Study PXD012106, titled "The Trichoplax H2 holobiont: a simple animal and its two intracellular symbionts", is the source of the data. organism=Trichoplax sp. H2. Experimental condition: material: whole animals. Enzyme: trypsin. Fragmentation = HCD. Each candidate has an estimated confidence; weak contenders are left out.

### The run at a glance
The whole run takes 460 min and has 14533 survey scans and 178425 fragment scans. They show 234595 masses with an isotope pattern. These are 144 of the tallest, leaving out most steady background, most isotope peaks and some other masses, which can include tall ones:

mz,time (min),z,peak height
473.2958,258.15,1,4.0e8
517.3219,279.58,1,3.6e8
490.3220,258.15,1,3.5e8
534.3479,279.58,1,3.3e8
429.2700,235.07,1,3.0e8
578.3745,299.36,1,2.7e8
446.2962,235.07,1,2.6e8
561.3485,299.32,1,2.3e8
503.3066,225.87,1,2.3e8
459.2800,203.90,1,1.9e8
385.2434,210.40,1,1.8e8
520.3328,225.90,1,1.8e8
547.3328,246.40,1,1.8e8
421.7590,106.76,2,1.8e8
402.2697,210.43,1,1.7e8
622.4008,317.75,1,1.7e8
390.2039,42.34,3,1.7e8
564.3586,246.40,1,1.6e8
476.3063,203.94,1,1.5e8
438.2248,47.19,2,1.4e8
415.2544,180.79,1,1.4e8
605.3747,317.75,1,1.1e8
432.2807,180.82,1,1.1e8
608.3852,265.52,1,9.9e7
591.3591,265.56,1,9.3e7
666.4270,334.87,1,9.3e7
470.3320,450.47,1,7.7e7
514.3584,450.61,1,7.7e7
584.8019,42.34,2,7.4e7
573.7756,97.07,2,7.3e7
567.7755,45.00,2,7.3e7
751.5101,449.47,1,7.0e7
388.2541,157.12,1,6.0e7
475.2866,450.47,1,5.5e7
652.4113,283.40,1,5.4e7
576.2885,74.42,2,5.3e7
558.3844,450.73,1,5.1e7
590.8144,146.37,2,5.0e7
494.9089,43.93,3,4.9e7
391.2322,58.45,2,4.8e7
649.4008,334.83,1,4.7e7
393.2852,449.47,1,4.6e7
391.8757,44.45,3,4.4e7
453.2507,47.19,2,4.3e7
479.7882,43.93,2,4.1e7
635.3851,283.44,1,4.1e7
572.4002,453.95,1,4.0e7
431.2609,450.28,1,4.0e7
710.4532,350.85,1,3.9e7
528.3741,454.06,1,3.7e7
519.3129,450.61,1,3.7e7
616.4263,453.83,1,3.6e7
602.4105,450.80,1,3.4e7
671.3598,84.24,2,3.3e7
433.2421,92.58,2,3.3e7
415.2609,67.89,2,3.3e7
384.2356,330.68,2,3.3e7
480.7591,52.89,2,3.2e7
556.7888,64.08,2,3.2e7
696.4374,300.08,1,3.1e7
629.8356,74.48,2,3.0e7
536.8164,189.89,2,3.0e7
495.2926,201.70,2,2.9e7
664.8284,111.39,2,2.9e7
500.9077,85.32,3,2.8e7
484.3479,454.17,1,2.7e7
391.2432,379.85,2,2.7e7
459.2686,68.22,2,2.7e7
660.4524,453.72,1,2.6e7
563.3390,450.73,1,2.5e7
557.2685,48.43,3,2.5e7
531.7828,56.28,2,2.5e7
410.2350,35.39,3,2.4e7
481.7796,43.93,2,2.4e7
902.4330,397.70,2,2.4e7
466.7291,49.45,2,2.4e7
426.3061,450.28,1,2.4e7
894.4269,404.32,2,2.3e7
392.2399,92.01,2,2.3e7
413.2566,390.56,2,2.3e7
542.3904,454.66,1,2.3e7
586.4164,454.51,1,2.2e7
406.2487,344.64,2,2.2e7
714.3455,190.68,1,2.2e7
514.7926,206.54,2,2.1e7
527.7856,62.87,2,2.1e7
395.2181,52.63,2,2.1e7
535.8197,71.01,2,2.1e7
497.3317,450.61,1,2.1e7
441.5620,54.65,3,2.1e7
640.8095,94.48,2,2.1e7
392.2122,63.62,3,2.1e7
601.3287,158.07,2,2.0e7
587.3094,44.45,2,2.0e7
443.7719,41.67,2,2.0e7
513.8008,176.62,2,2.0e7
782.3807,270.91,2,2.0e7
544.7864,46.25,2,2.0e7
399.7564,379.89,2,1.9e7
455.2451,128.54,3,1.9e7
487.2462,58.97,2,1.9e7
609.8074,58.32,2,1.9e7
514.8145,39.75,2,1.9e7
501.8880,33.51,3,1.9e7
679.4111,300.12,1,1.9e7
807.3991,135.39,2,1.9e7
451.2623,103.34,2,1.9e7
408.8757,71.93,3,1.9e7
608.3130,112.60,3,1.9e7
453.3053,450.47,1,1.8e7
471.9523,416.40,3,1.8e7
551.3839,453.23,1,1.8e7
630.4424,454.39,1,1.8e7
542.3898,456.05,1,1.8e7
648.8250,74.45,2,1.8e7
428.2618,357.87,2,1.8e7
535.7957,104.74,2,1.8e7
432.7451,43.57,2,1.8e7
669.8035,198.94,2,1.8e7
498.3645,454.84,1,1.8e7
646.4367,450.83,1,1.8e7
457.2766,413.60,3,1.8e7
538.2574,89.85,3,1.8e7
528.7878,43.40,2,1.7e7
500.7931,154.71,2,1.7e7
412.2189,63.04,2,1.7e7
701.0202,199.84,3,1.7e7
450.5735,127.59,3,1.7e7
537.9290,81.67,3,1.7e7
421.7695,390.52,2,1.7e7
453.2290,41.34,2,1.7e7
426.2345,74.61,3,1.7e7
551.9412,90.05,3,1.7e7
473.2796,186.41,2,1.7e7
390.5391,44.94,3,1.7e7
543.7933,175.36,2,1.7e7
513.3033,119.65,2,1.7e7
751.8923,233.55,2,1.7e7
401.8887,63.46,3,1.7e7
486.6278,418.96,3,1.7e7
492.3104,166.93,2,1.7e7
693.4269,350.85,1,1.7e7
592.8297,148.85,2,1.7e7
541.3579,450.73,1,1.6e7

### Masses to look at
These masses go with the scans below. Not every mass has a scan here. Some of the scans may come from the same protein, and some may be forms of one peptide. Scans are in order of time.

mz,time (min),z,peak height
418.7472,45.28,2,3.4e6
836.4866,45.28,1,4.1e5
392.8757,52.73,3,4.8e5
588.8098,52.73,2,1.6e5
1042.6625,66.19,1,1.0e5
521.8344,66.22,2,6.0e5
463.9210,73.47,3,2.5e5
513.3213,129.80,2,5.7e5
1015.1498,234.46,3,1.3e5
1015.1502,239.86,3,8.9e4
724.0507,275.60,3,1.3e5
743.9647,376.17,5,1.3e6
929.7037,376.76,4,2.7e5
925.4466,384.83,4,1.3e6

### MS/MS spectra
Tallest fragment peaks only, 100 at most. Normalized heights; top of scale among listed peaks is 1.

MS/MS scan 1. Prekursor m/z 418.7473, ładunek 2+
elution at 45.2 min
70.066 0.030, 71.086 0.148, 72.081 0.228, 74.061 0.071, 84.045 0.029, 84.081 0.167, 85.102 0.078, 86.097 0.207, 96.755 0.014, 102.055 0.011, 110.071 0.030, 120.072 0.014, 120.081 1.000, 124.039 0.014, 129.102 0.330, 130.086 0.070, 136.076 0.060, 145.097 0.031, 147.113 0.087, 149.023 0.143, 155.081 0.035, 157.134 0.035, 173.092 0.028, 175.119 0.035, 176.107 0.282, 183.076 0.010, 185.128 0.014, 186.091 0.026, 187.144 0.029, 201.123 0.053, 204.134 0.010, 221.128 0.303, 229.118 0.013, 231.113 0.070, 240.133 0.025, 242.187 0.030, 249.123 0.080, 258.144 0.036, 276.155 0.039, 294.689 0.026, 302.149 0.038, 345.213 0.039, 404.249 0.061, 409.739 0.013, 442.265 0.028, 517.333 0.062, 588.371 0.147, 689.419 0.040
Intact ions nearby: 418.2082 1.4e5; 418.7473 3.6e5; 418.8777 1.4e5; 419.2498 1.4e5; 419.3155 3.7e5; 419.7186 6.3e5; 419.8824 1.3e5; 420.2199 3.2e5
Fragment ions: 147.113 is y1 | 276.155 is y2 | 404.249 is y3 | 517.333 is y4 | 588.371 is y5 | 294.689 is y5^2+ | 689.419 is y6 | 345.213 is y6^2+ | 249.123 is b2 | 129.102 is y1-18 | 130.086 is y1-17 | 258.144 is y2-18 | 231.113 is b2-18 | 302.149 is b3-18 | 221.128 is a2 | 409.739 is p-18^2+ | 145.097 is int(TA-28) | 155.081 is int(TA-18) | 157.134 is int(AL-28) | 173.092 is int(TA) | 185.128 is int(AL) | 242.187 is int(LK) | 442.265 is int(ALKE) | 74.061 is imm T | 84.045 is imm E-18 | 84.081 is imm K-17 | 86.097 is imm L/I | 102.055 is imm E | 120.081 is imm F
Sequences that fit:
1. FTALKEK, firm
From: Elongation factor 1-alpha (TRIADDRAFT_36635, B3S9Z1, Trichoplax adhaerens)

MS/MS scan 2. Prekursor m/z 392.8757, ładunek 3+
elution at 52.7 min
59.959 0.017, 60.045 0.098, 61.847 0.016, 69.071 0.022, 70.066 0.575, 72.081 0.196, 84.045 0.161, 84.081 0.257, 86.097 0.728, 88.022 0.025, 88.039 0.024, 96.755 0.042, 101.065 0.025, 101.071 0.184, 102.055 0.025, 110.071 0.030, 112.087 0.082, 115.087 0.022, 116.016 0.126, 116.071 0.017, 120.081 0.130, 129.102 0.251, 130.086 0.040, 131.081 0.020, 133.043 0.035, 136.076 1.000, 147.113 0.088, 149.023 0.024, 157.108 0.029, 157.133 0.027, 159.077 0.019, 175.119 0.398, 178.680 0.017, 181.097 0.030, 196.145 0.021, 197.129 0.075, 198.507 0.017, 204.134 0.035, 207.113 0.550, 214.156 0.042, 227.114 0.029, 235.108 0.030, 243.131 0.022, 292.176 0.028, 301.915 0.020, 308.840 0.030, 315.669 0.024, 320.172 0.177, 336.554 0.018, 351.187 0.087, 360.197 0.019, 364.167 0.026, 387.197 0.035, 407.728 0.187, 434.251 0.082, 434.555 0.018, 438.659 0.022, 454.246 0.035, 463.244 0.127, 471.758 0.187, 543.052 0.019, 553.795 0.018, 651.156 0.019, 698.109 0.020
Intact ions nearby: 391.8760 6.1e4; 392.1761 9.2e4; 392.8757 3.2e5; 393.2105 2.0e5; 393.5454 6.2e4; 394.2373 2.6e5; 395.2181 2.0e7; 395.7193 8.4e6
Fragment ions: 175.119 is y1 | 387.197 is y3 | 315.669 is y5^2+ | 351.187 is y6^2+ | 407.728 is y7^2+ | 471.758 is y8^2+ | 235.108 is b2 | 157.108 is y1-18 | 463.244 is y8-17^2+ | 207.113 is a2 | 131.081 is int(AS-28) | 159.077 is int(AS) | 60.045 is imm S | 70.066 is imm P | 84.045 is imm Q-17 | 86.097 is imm L/I | 88.039 is imm D | 101.071 is imm Q | 112.087 is imm R-17 | 136.076 is imm Y
Sequences that fit:
1. AYQLASRPDR, firm
From: Protein phosphatase (TRIADDRAFT_54668, B3RSN4, Trichoplax adhaerens)

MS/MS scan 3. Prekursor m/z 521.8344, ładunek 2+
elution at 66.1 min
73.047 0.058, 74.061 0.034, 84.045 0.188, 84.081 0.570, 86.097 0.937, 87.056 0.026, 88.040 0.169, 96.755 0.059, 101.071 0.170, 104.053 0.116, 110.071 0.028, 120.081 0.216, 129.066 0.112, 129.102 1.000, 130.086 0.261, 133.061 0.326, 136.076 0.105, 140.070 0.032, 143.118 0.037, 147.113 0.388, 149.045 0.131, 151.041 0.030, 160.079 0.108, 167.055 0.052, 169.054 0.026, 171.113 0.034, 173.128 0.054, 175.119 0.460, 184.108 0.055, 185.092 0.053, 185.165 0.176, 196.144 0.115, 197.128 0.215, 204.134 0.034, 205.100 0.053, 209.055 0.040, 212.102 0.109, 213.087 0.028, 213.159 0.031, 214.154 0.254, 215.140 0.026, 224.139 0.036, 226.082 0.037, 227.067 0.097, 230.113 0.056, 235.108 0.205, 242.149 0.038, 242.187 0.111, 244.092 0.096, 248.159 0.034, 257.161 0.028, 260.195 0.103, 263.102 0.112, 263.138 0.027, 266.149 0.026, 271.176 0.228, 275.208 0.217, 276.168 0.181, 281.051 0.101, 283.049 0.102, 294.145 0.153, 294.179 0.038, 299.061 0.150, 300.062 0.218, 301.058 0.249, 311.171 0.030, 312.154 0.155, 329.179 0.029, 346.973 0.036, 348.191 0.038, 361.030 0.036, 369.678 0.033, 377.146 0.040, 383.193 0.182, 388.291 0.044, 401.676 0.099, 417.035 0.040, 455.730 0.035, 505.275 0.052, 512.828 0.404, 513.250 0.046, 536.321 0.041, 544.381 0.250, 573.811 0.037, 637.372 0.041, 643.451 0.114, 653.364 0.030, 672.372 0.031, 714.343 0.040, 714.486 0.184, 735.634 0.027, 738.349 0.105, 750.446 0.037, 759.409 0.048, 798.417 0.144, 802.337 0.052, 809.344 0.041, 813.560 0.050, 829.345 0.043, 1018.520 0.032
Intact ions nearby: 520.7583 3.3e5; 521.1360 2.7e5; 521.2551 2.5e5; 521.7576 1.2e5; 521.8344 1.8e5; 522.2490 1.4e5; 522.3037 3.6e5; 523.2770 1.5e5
Fragment ions: 147.113 is y1 | 275.208 is y2 | 388.291 is y3 | 544.381 is y5 | 643.451 is y6 | 714.486 is y7 | 813.560 is y8 | 230.113 is b2 | 329.179 is b3 | 129.102 is y1-18 | 130.086 is y1-17 | 212.102 is b2-18 | 213.087 is b2-17 | 311.171 is b3-18 | 312.154 is b3-17 | 383.193 is b4-17 | 637.372 is b7-18 | 750.446 is b8-18 | 101.071 is a1 | 512.828 is p-18^2+ | 74.061 is imm T | 84.045 is imm Q-17 | 84.081 is imm K-17 | 86.097 is imm L/I
Sequences that fit:
1. QTVAVGVIKK, firm
From: Elongation factor 1-alpha (TRIADDRAFT_36635, B3S9Z1, Trichoplax adhaerens)

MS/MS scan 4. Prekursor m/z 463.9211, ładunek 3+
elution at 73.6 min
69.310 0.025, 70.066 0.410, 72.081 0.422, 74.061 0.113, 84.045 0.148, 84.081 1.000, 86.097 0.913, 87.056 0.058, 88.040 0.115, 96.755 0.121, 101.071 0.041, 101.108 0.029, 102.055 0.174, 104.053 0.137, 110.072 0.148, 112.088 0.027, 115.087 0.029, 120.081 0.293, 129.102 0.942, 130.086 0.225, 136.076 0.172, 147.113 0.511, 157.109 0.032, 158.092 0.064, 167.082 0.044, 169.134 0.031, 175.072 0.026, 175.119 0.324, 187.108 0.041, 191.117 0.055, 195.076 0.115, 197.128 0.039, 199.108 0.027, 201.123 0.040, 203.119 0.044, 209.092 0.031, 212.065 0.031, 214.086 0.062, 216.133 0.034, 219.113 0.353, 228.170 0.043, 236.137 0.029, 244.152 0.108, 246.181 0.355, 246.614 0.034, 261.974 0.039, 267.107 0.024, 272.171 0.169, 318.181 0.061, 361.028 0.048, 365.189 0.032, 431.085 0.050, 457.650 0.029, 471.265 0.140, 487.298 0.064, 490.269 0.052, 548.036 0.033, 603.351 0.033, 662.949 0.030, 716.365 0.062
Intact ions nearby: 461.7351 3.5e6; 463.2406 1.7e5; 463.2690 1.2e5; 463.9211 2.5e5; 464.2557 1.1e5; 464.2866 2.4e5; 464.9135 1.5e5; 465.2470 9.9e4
Fragment ions: 175.119 is y1 | 272.171 is y2 | 487.298 is y4 | 244.152 is y4^2+ | 716.365 is y7 | 490.269 is b4 | 603.351 is b5 | 157.109 is y1-18 | 158.092 is y1-17 | 101.108 is a1 | 70.066 is imm P | 72.081 is imm V | 84.081 is imm K-17 | 86.097 is imm L/I | 88.040 is imm D | 112.088 is imm R-17 | 120.081 is imm F
Sequences that fit:
1. KFDVLAGGDSKPR, fair
From: Protein phosphatase (TRIADDRAFT_54668, B3RSN4, Trichoplax adhaerens), if the peptide is right

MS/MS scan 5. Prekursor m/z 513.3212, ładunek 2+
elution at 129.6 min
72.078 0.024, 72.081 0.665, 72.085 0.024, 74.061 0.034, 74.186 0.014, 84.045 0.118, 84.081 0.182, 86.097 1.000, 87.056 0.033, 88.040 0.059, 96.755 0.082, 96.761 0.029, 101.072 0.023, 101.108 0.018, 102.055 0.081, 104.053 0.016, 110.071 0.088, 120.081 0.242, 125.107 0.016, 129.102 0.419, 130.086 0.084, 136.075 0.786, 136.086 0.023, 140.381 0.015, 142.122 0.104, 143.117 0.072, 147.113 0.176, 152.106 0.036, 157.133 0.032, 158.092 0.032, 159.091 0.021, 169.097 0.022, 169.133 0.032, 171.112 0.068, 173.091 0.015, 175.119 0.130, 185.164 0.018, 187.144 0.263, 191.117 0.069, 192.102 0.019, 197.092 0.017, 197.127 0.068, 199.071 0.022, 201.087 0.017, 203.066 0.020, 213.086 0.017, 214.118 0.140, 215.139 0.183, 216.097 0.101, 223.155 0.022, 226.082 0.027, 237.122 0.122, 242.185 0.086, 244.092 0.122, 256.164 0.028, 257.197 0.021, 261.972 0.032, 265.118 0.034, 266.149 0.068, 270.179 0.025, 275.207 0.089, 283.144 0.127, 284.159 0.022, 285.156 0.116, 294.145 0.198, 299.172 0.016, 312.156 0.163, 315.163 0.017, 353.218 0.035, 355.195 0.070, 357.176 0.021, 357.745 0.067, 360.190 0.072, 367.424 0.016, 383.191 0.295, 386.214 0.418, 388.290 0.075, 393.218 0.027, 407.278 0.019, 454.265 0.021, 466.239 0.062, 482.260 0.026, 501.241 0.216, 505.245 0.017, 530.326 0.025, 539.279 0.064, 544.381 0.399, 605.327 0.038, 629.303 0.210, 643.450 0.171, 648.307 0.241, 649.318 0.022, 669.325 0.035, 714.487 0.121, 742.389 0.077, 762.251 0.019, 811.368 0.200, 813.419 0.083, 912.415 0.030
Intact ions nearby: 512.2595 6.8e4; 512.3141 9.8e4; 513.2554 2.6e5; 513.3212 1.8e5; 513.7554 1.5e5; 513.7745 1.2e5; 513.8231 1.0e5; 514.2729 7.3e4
Relative to scan 3, this peptide measures about 17.03 Da lighter. Shared peaks include scan 3's y1, y2, y3, y5, y6 and y7. Shifted by that mass: that scan's b2 to 213.086, b3 to 312.156.
Fragment ions: 147.113 is y1 | 275.207 is y2 | 388.290 is y3 | 544.381 is y5 | 643.450 is y6 | 714.487 is y7 | 357.745 is y7^2+ | 407.278 is y8^2+ | 213.086 is b2 | 312.156 is b3 | 383.191 is b4 | 482.260 is b5 | 539.279 is b6 | 129.102 is y1-18 | 130.086 is y1-17 | 257.197 is y2-18 | 294.145 is b3-18 | 84.045 is a1 | 284.159 is a3 | 355.195 is a4 | 454.265 is a5 | 256.164 is int(VGV) | 270.179 is int(VAV) | 72.081 is imm V | 74.061 is imm T | 84.081 is imm K-17 | 86.097 is imm L/I | 101.072 is imm Q | 101.108 is imm K
Sequences that fit:
1. (-17.03)-QTVAVGVIKK, firm
From: Elongation factor 1-alpha (TRIADDRAFT_36635, B3S9Z1, Trichoplax adhaerens)

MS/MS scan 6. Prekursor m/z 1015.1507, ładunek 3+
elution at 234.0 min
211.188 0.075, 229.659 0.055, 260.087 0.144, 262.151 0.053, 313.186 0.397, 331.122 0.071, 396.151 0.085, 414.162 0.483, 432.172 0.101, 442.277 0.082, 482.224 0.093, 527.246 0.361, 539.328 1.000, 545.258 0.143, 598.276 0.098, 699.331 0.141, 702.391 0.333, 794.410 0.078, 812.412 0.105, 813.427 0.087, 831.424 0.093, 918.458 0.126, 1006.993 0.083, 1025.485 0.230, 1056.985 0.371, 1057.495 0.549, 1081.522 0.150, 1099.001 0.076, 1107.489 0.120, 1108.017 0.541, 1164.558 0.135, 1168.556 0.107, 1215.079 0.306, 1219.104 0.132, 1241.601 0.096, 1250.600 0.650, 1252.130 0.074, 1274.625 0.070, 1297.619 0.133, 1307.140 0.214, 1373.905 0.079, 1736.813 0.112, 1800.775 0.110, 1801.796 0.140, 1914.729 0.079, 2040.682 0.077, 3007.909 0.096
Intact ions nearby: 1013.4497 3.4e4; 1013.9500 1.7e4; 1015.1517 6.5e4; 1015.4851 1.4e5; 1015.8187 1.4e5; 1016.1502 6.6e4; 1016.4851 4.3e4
Fragment ions: 442.277 is y4 | 539.328 is y5 | 702.391 is y6 | 831.424 is y7 | 918.458 is y8 | 1081.522 is y9 | 1168.556 is y10 | 1297.619 is y11 | 1800.775 is y15 | 1056.985 is y18^2+ | 260.087 is b3 | 331.122 is b4 | 432.172 is b5 | 545.258 is b6 | 813.427 is y7-18 | 1099.001 is y19-17^2+ | 1241.601 is y22-17^2+ | 414.162 is b5-18 | 527.246 is b6-18 | 598.276 is b7-18 | 699.331 is b8-18 | 812.412 is b9-18 | 313.186 is int(PSK) | 1057.495 is y18^2+ 13C
Sequences that fit:
1. SGDATIATLTPSKPM(+15.99)C(+57.02)VESYSEYPPLGR, firm
From: Elongation factor 1-alpha (TRIADDRAFT_36635, B3S9Z1, Trichoplax adhaerens)

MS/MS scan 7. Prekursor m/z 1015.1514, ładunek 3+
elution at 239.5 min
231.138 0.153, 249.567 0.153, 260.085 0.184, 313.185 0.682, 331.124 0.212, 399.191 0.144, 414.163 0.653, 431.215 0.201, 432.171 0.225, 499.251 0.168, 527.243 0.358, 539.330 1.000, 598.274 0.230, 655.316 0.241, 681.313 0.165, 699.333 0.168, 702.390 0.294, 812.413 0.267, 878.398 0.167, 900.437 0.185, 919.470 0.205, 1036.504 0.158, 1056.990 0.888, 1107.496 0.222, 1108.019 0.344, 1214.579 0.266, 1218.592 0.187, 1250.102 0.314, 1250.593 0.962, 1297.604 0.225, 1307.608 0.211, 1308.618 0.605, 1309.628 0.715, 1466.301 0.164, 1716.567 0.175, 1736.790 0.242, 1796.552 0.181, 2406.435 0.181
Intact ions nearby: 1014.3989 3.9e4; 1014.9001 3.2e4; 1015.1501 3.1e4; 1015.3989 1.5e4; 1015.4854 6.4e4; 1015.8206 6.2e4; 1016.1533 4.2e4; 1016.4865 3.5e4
The same precursor as scan 6, but 6 min later. Shared peaks include scan 6's b3, b4, b5, y5, y6, y11 and y18^2+.
Fragment ions: 539.330 is y5 | 702.390 is y6 | 1297.604 is y11 | 1056.990 is y18^2+ | 1107.496 is y19^2+ | 1214.579 is y21^2+ | 1250.102 is y22^2+ | 260.085 is b3 | 331.124 is b4 | 432.171 is b5 | 1736.790 is y15-64 | 414.163 is b5-18 | 527.243 is b6-18 | 598.274 is b7-18 | 699.333 is b8-18 | 812.413 is b9-18 | 313.185 is int(PSK)
Sequences that fit:
1. SGDATIATLTPSKPM(+15.99)C(+57.02)VESYSEYPPLGR, good
From: Elongation factor 1-alpha (TRIADDRAFT_36635, B3S9Z1, Trichoplax adhaerens)

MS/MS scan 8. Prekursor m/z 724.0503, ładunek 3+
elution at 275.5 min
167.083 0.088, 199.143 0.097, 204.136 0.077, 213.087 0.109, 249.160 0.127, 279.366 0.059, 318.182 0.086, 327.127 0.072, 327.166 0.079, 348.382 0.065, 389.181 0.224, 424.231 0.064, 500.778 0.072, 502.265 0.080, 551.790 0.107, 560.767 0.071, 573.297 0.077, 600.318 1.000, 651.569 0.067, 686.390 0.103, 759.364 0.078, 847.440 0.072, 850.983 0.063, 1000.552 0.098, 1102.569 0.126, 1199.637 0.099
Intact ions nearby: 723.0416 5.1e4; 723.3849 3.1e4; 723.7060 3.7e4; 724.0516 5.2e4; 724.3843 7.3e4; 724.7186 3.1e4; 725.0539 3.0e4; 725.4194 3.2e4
Fragment ions: 847.440 is y8 | 424.231 is y8^2+ | 1102.569 is y11 | 551.790 is y11^2+ | 1199.637 is y12 | 600.318 is y12^2+ | 759.364 is b7 | 389.181 is int(PYQ) | 502.265 is int(PYQL) | 686.390 is int(PYQLAI)
Sequences that fit:
1. DAPYQLAIVPPSAPNTTISSK, tentative
From: Protein phosphatase (TRIADDRAFT_54668, B3RSN4, Trichoplax adhaerens), if the peptide is right

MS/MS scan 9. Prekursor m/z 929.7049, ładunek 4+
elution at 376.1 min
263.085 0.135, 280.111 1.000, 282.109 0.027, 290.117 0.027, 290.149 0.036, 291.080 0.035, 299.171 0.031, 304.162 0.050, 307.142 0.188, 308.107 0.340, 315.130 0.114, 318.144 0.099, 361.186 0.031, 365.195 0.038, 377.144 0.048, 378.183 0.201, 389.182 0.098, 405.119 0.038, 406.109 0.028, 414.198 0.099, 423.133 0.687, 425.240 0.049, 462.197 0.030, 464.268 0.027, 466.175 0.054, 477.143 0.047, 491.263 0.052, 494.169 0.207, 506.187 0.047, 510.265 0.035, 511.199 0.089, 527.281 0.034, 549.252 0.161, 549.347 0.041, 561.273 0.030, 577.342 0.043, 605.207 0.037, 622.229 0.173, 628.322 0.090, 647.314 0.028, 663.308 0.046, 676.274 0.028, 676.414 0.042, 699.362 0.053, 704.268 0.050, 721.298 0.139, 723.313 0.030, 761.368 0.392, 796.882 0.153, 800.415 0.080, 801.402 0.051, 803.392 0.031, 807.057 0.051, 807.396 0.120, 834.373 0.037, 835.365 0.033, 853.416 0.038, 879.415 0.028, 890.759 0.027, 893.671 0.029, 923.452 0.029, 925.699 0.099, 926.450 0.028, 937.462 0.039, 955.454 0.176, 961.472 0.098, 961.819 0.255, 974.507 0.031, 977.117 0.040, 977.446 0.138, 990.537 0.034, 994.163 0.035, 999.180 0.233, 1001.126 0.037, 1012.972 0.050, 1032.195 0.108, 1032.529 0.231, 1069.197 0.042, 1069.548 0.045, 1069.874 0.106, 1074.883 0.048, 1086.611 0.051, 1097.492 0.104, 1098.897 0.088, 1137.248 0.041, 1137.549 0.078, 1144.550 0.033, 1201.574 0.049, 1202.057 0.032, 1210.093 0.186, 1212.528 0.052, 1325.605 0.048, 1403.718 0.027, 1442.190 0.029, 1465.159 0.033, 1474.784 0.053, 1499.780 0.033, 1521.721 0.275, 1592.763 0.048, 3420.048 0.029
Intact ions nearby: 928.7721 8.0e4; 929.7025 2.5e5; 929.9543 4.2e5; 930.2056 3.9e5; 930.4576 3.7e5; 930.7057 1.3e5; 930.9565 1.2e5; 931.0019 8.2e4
Fragment ions: 307.142 is y2 | 378.183 is y3 | 491.263 is y4 | 628.322 is y5 | 699.362 is y6 | 800.415 is y7 | 937.462 is y8 | 1097.492 is y9 | 549.252 is y9^2+ | 1212.528 is y10 | 1325.605 is y11 | 663.308 is y11^2+ | 1521.721 is y13 | 761.368 is y13^2+ | 1592.763 is y14 | 796.882 is y14^2+ | 955.454 is y17^2+ | 1210.093 is y22^2+ | 807.057 is y22^3+ | 890.759 is y24^3+ | 961.472 is y26^3+ | 999.180 is y27^3+ | 1032.195 is y28^3+ | 1074.883 is y29^3+ | 308.107 is b2 | 423.133 is b3 | 494.169 is b4 | 622.229 is b5 | 721.298 is b6 | 834.373 is b7 | 290.117 is y2-17 | 1201.574 is y22-17^2+ | 405.119 is b3-18 | 605.207 is b5-17 | 704.268 is b6-17 | 1137.549 is b21-18^2+ | 280.111 is a2 | 466.175 is a4 | 299.171 is int(AQV) | 315.130 is int(DAQ) | 318.144 is int(PGY) | 365.195 is int(LNH) | 389.182 is int(PGYA) | 414.198 is int(DAQV) | 425.240 is int(PVLD) | 462.197 is int(FDAQ) | 510.265 is int(PGQIN) | 807.396 is y22^3+ 13C | 1032.529 is y28^3+ 13C
Sequences that fit:
1. C(+57.02)FDAQVIVLNHPGQINPGYAPVLDC(+57.02)HTAHIAC(+57.02)K, firm
From: Elongation factor 1-alpha (TRIADDRAFT_36635, B3S9Z1, Trichoplax adhaerens)

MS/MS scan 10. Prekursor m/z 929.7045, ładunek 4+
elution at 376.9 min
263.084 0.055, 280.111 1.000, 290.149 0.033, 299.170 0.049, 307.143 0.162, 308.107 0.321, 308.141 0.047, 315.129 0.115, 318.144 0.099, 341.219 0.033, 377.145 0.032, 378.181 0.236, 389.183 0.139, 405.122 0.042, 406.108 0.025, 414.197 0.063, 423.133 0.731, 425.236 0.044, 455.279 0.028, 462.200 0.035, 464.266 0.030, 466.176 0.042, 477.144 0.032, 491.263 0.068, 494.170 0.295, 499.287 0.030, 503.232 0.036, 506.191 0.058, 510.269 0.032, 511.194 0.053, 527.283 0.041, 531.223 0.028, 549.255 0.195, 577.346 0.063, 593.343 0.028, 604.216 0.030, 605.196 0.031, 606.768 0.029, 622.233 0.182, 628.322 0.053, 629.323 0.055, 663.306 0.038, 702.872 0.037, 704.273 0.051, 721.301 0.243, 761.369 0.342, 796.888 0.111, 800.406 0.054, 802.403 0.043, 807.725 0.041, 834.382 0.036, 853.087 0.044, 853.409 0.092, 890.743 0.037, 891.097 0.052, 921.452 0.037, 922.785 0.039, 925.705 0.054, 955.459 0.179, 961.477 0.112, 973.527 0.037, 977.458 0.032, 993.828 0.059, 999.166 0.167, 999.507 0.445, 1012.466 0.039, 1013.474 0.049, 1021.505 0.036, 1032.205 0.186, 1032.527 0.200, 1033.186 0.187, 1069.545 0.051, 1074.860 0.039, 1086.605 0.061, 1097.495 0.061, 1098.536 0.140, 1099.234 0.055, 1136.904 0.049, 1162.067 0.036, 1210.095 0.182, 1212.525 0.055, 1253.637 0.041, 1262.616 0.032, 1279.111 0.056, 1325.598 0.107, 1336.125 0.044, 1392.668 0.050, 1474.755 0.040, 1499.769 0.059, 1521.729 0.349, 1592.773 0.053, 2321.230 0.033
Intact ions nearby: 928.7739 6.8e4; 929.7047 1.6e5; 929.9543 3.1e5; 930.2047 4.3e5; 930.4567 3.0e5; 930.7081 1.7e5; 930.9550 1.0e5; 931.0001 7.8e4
The same precursor as scan 9. Recurring here: that scan's y14^2+, y17^2+, y22^2+, y24^3+, y26^3+, y27^3+, y28^3+ and y29^3+.
Fragment ions: 307.143 is y2 | 378.181 is y3 | 491.263 is y4 | 628.322 is y5 | 800.406 is y7 | 1097.495 is y9 | 549.255 is y9^2+ | 1212.525 is y10 | 606.768 is y10^2+ | 1325.598 is y11 | 663.306 is y11^2+ | 1521.729 is y13 | 761.369 is y13^2+ | 1592.773 is y14 | 796.888 is y14^2+ | 955.459 is y17^2+ | 1012.466 is y18^2+ | 1210.095 is y22^2+ | 890.743 is y24^3+ | 961.477 is y26^3+ | 999.166 is y27^3+ | 1032.205 is y28^3+ | 1074.860 is y29^3+ | 1136.904 is y31^3+ | 308.107 is b2 | 423.133 is b3 | 494.170 is b4 | 622.233 is b5 | 721.301 is b6 | 834.382 is b7 | 405.122 is b3-18 | 604.216 is b5-18 | 605.196 is b5-17 | 704.273 is b6-17 | 280.111 is a2 | 466.176 is a4 | 299.170 is int(AQV) | 315.129 is int(DAQ) | 318.144 is int(PGY) | 341.219 is int(QVI) | 389.183 is int(PGYA) | 414.197 is int(DAQV) | 425.236 is int(PVLD) | 462.200 is int(FDAQ) | 510.269 is int(PGQIN) | 999.507 is y27^3+ 13C
Sequences that fit:
1. C(+57.02)FDAQVIVLNHPGQINPGYAPVLDC(+57.02)HTAHIAC(+57.02)K, firm
From: Elongation factor 1-alpha (TRIADDRAFT_36635, B3S9Z1, Trichoplax adhaerens)

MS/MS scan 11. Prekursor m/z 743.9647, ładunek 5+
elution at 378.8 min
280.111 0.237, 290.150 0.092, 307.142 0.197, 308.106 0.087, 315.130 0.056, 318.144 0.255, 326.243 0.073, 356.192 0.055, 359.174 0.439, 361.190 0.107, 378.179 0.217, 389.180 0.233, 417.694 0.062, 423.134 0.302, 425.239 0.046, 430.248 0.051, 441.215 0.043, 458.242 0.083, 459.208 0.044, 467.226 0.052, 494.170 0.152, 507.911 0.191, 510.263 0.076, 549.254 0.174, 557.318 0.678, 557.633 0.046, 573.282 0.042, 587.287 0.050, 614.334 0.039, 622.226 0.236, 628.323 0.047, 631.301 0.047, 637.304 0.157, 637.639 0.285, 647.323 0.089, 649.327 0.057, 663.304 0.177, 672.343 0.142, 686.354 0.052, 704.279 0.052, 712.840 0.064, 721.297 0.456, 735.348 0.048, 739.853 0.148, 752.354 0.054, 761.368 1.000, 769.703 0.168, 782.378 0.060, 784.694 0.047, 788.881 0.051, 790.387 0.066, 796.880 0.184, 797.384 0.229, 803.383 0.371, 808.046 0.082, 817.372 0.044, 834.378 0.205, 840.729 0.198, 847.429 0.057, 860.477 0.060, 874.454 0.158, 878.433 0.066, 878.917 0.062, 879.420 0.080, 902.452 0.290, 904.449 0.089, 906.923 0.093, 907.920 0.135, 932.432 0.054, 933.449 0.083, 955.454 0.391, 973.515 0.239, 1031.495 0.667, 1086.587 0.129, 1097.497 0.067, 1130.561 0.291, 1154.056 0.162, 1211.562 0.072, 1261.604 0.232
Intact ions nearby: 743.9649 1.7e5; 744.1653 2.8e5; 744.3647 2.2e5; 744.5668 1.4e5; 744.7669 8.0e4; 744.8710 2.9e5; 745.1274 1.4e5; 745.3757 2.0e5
Same neutral mass as scan 10, in a different charge state, but 2 min later. Recurring here: scan 10's y3, y5, y9, y9^2+, y11^2+, y13^2+, y14^2+ and y17^2+.
Fragment ions: 307.142 is y2 | 378.179 is y3 | 628.323 is y5 | 1097.497 is y9 | 549.254 is y9^2+ | 663.304 is y11^2+ | 712.840 is y12^2+ | 761.368 is y13^2+ | 507.911 is y13^3+ | 796.880 is y14^2+ | 906.923 is y16^2+ | 955.454 is y17^2+ | 637.304 is y17^3+ | 308.106 is b2 | 423.134 is b3 | 494.170 is b4 | 622.226 is b5 | 721.297 is b6 | 834.378 is b7 | 933.449 is b8 | 649.327 is b11^2+ | 790.387 is b14^2+ | 752.354 is y13-18^2+ | 704.279 is b6-17 | 280.111 is a2 | 315.130 is int(DAQ) | 318.144 is int(PGY) | 326.243 is int(IVL) | 356.192 is int(QIN) | 389.180 is int(PGYA) | 425.239 is int(PVLD) | 510.263 is int(PGQIN) | 637.639 is y17^3+ 13C | 797.384 is y14^2+ 13C
Sequences that fit:
1. C(+57.02)FDAQVIVLNHPGQINPGYAPVLDC(+57.02)HTAHIAC(+57.02)K, firm
From: Elongation factor 1-alpha (TRIADDRAFT_36635, B3S9Z1, Trichoplax adhaerens)
Probably co-isolated: INMVEVMDPWVR, 2+, precursor 744.87. Ions: 359.174 is b3 | 458.242 is b4 | 557.318 is y4 | 587.287 is b5 | 672.343 is y5 | 686.354 is b6 | 803.383 is y6 | 902.452 is y7 | 1031.495 is y8 | 1130.561 is y9 | 1261.604 is y10

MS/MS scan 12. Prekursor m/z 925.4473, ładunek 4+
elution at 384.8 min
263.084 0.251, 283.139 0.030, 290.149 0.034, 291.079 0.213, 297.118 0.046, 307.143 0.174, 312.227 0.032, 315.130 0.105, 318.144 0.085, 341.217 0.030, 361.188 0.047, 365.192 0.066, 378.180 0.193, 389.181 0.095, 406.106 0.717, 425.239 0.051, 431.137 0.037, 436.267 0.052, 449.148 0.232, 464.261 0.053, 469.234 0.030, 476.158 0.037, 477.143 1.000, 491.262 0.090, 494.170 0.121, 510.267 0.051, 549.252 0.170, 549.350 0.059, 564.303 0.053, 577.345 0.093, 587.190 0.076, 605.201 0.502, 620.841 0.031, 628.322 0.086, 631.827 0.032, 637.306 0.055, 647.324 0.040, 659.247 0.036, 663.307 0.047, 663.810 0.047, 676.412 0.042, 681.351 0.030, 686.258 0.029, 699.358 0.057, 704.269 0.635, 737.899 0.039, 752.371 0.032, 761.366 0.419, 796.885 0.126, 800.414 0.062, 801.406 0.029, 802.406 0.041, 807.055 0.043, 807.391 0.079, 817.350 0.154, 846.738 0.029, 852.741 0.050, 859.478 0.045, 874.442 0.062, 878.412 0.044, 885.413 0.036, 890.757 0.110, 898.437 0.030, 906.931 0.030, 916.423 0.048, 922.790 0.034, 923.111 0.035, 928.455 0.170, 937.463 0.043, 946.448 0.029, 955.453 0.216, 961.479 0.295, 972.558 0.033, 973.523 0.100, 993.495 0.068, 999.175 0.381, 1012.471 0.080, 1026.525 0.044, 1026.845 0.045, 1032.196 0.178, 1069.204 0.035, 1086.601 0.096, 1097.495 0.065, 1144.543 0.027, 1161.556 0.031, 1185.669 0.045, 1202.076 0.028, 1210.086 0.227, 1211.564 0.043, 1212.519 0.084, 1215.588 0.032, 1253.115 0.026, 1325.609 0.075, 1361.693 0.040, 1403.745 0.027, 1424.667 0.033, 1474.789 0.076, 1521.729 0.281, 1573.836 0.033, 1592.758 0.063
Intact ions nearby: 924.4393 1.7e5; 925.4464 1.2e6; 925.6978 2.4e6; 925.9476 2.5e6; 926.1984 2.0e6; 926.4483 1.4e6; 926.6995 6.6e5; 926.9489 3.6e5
Compared with scan 11, the neutral mass is about 17.03 Da lighter. Recurring here: scan 11's y9, y9^2+, y11^2+, y13^2+, y14^2+, y16^2+, y17^2+ and y17^3+. Shifted by that mass: scan 11's b2 to 291.079, b3 to 406.106, b4 to 477.143, b5 to 605.201, b6 to 704.269.
Fragment ions: 307.143 is y2 | 378.180 is y3 | 491.262 is y4 | 628.322 is y5 | 699.358 is y6 | 800.414 is y7 | 937.463 is y8 | 469.234 is y8^2+ | 1097.495 is y9 | 549.252 is y9^2+ | 1212.519 is y10 | 1325.609 is y11 | 663.307 is y11^2+ | 1424.667 is y12 | 1521.729 is y13 | 761.366 is y13^2+ | 1592.758 is y14 | 796.885 is y14^2+ | 878.412 is y15^2+ | 906.931 is y16^2+ | 955.453 is y17^2+ | 637.306 is y17^3+ | 1012.471 is y18^2+ | 1161.556 is y21^2+ | 1210.086 is y22^2+ | 807.055 is y22^3+ | 852.741 is y23^3+ | 890.757 is y24^3+ | 928.455 is y25^3+ | 961.479 is y26^3+ | 999.175 is y27^3+ | 1032.196 is y28^3+ | 291.079 is b2 | 406.106 is b3 | 477.143 is b4 | 605.201 is b5 | 704.269 is b6 | 817.350 is b7 | 916.423 is b8 | 752.371 is y13-18^2+ | 946.448 is y17-18^2+ | 587.190 is b5-18 | 686.258 is b6-18 | 263.084 is a2 | 449.148 is a4 | 283.139 is int(PGQ) | 312.227 is int(VIV) | 315.130 is int(DAQ) | 318.144 is int(PGY) | 341.217 is int(QVI) | 365.192 is int(LNH) | 389.181 is int(PGYA) | 425.239 is int(PVLD) | 464.261 is int(VLNH) | 510.267 is int(PGQIN) | 663.810 is y11^2+ 13C | 807.391 is y22^3+ 13C
Sequences that fit:
1. C(+39.99)FDAQVIVLNHPGQINPGYAPVLDC(+57.02)HTAHIAC(+57.02)K, fair
From: Elongation factor 1-alpha (TRIADDRAFT_36635, B3S9Z1, Trichoplax adhaerens), if the peptide is right

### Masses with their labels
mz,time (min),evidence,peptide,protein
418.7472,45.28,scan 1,FTALKEK,Elongation factor 1-alpha (B3S9Z1)
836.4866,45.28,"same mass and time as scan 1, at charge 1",FTALKEK,Elongation factor 1-alpha (B3S9Z1)
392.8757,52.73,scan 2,AYQLASRPDR,Protein phosphatase (B3RSN4)
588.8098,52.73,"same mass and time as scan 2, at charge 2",AYQLASRPDR,Protein phosphatase (B3RSN4)
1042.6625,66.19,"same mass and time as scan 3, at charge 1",QTVAVGVIKK,Elongation factor 1-alpha (B3S9Z1)
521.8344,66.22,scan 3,QTVAVGVIKK,Elongation factor 1-alpha (B3S9Z1)
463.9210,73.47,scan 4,KFDVLAGGDSKPR (uncertain),"Protein phosphatase (B3RSN4), if the peptide is right"
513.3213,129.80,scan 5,(-17.03)-QTVAVGVIKK,Elongation factor 1-alpha (B3S9Z1)
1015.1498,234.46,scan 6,SGDATIATLTPSKPM(+15.99)C(+57.02)VESYSEYPPLGR,Elongation factor 1-alpha (B3S9Z1)
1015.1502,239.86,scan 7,SGDATIATLTPSKPM(+15.99)C(+57.02)VESYSEYPPLGR,Elongation factor 1-alpha (B3S9Z1)
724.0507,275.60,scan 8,DAPYQLAIVPPSAPNTTISSK (uncertain),"Protein phosphatase (B3RSN4), if the peptide is right"
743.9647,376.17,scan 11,C(+57.02)FDAQVIVLNHPGQINPGYAPVLDC(+57.02)HTAHIAC(+57.02)K,Elongation factor 1-alpha (B3S9Z1)
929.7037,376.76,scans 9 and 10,C(+57.02)FDAQVIVLNHPGQINPGYAPVLDC(+57.02)HTAHIAC(+57.02)K,Elongation factor 1-alpha (B3S9Z1)
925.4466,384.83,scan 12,C(+39.99)FDAQVIVLNHPGQINPGYAPVLDC(+57.02)HTAHIAC(+57.02)K (uncertain),"Elongation factor 1-alpha (B3S9Z1), if the peptide is right"

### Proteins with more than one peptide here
- Scans 1, 3, 5, 6, 7, 9, 10 and 11: 4 peptides of Elongation factor 1-alpha (TRIADDRAFT_36635, B3S9Z1, Trichoplax adhaerens). These scans cover residues 339-378, 396-423 and 431-440 of its 462 residues. Scan 12 may belong here too.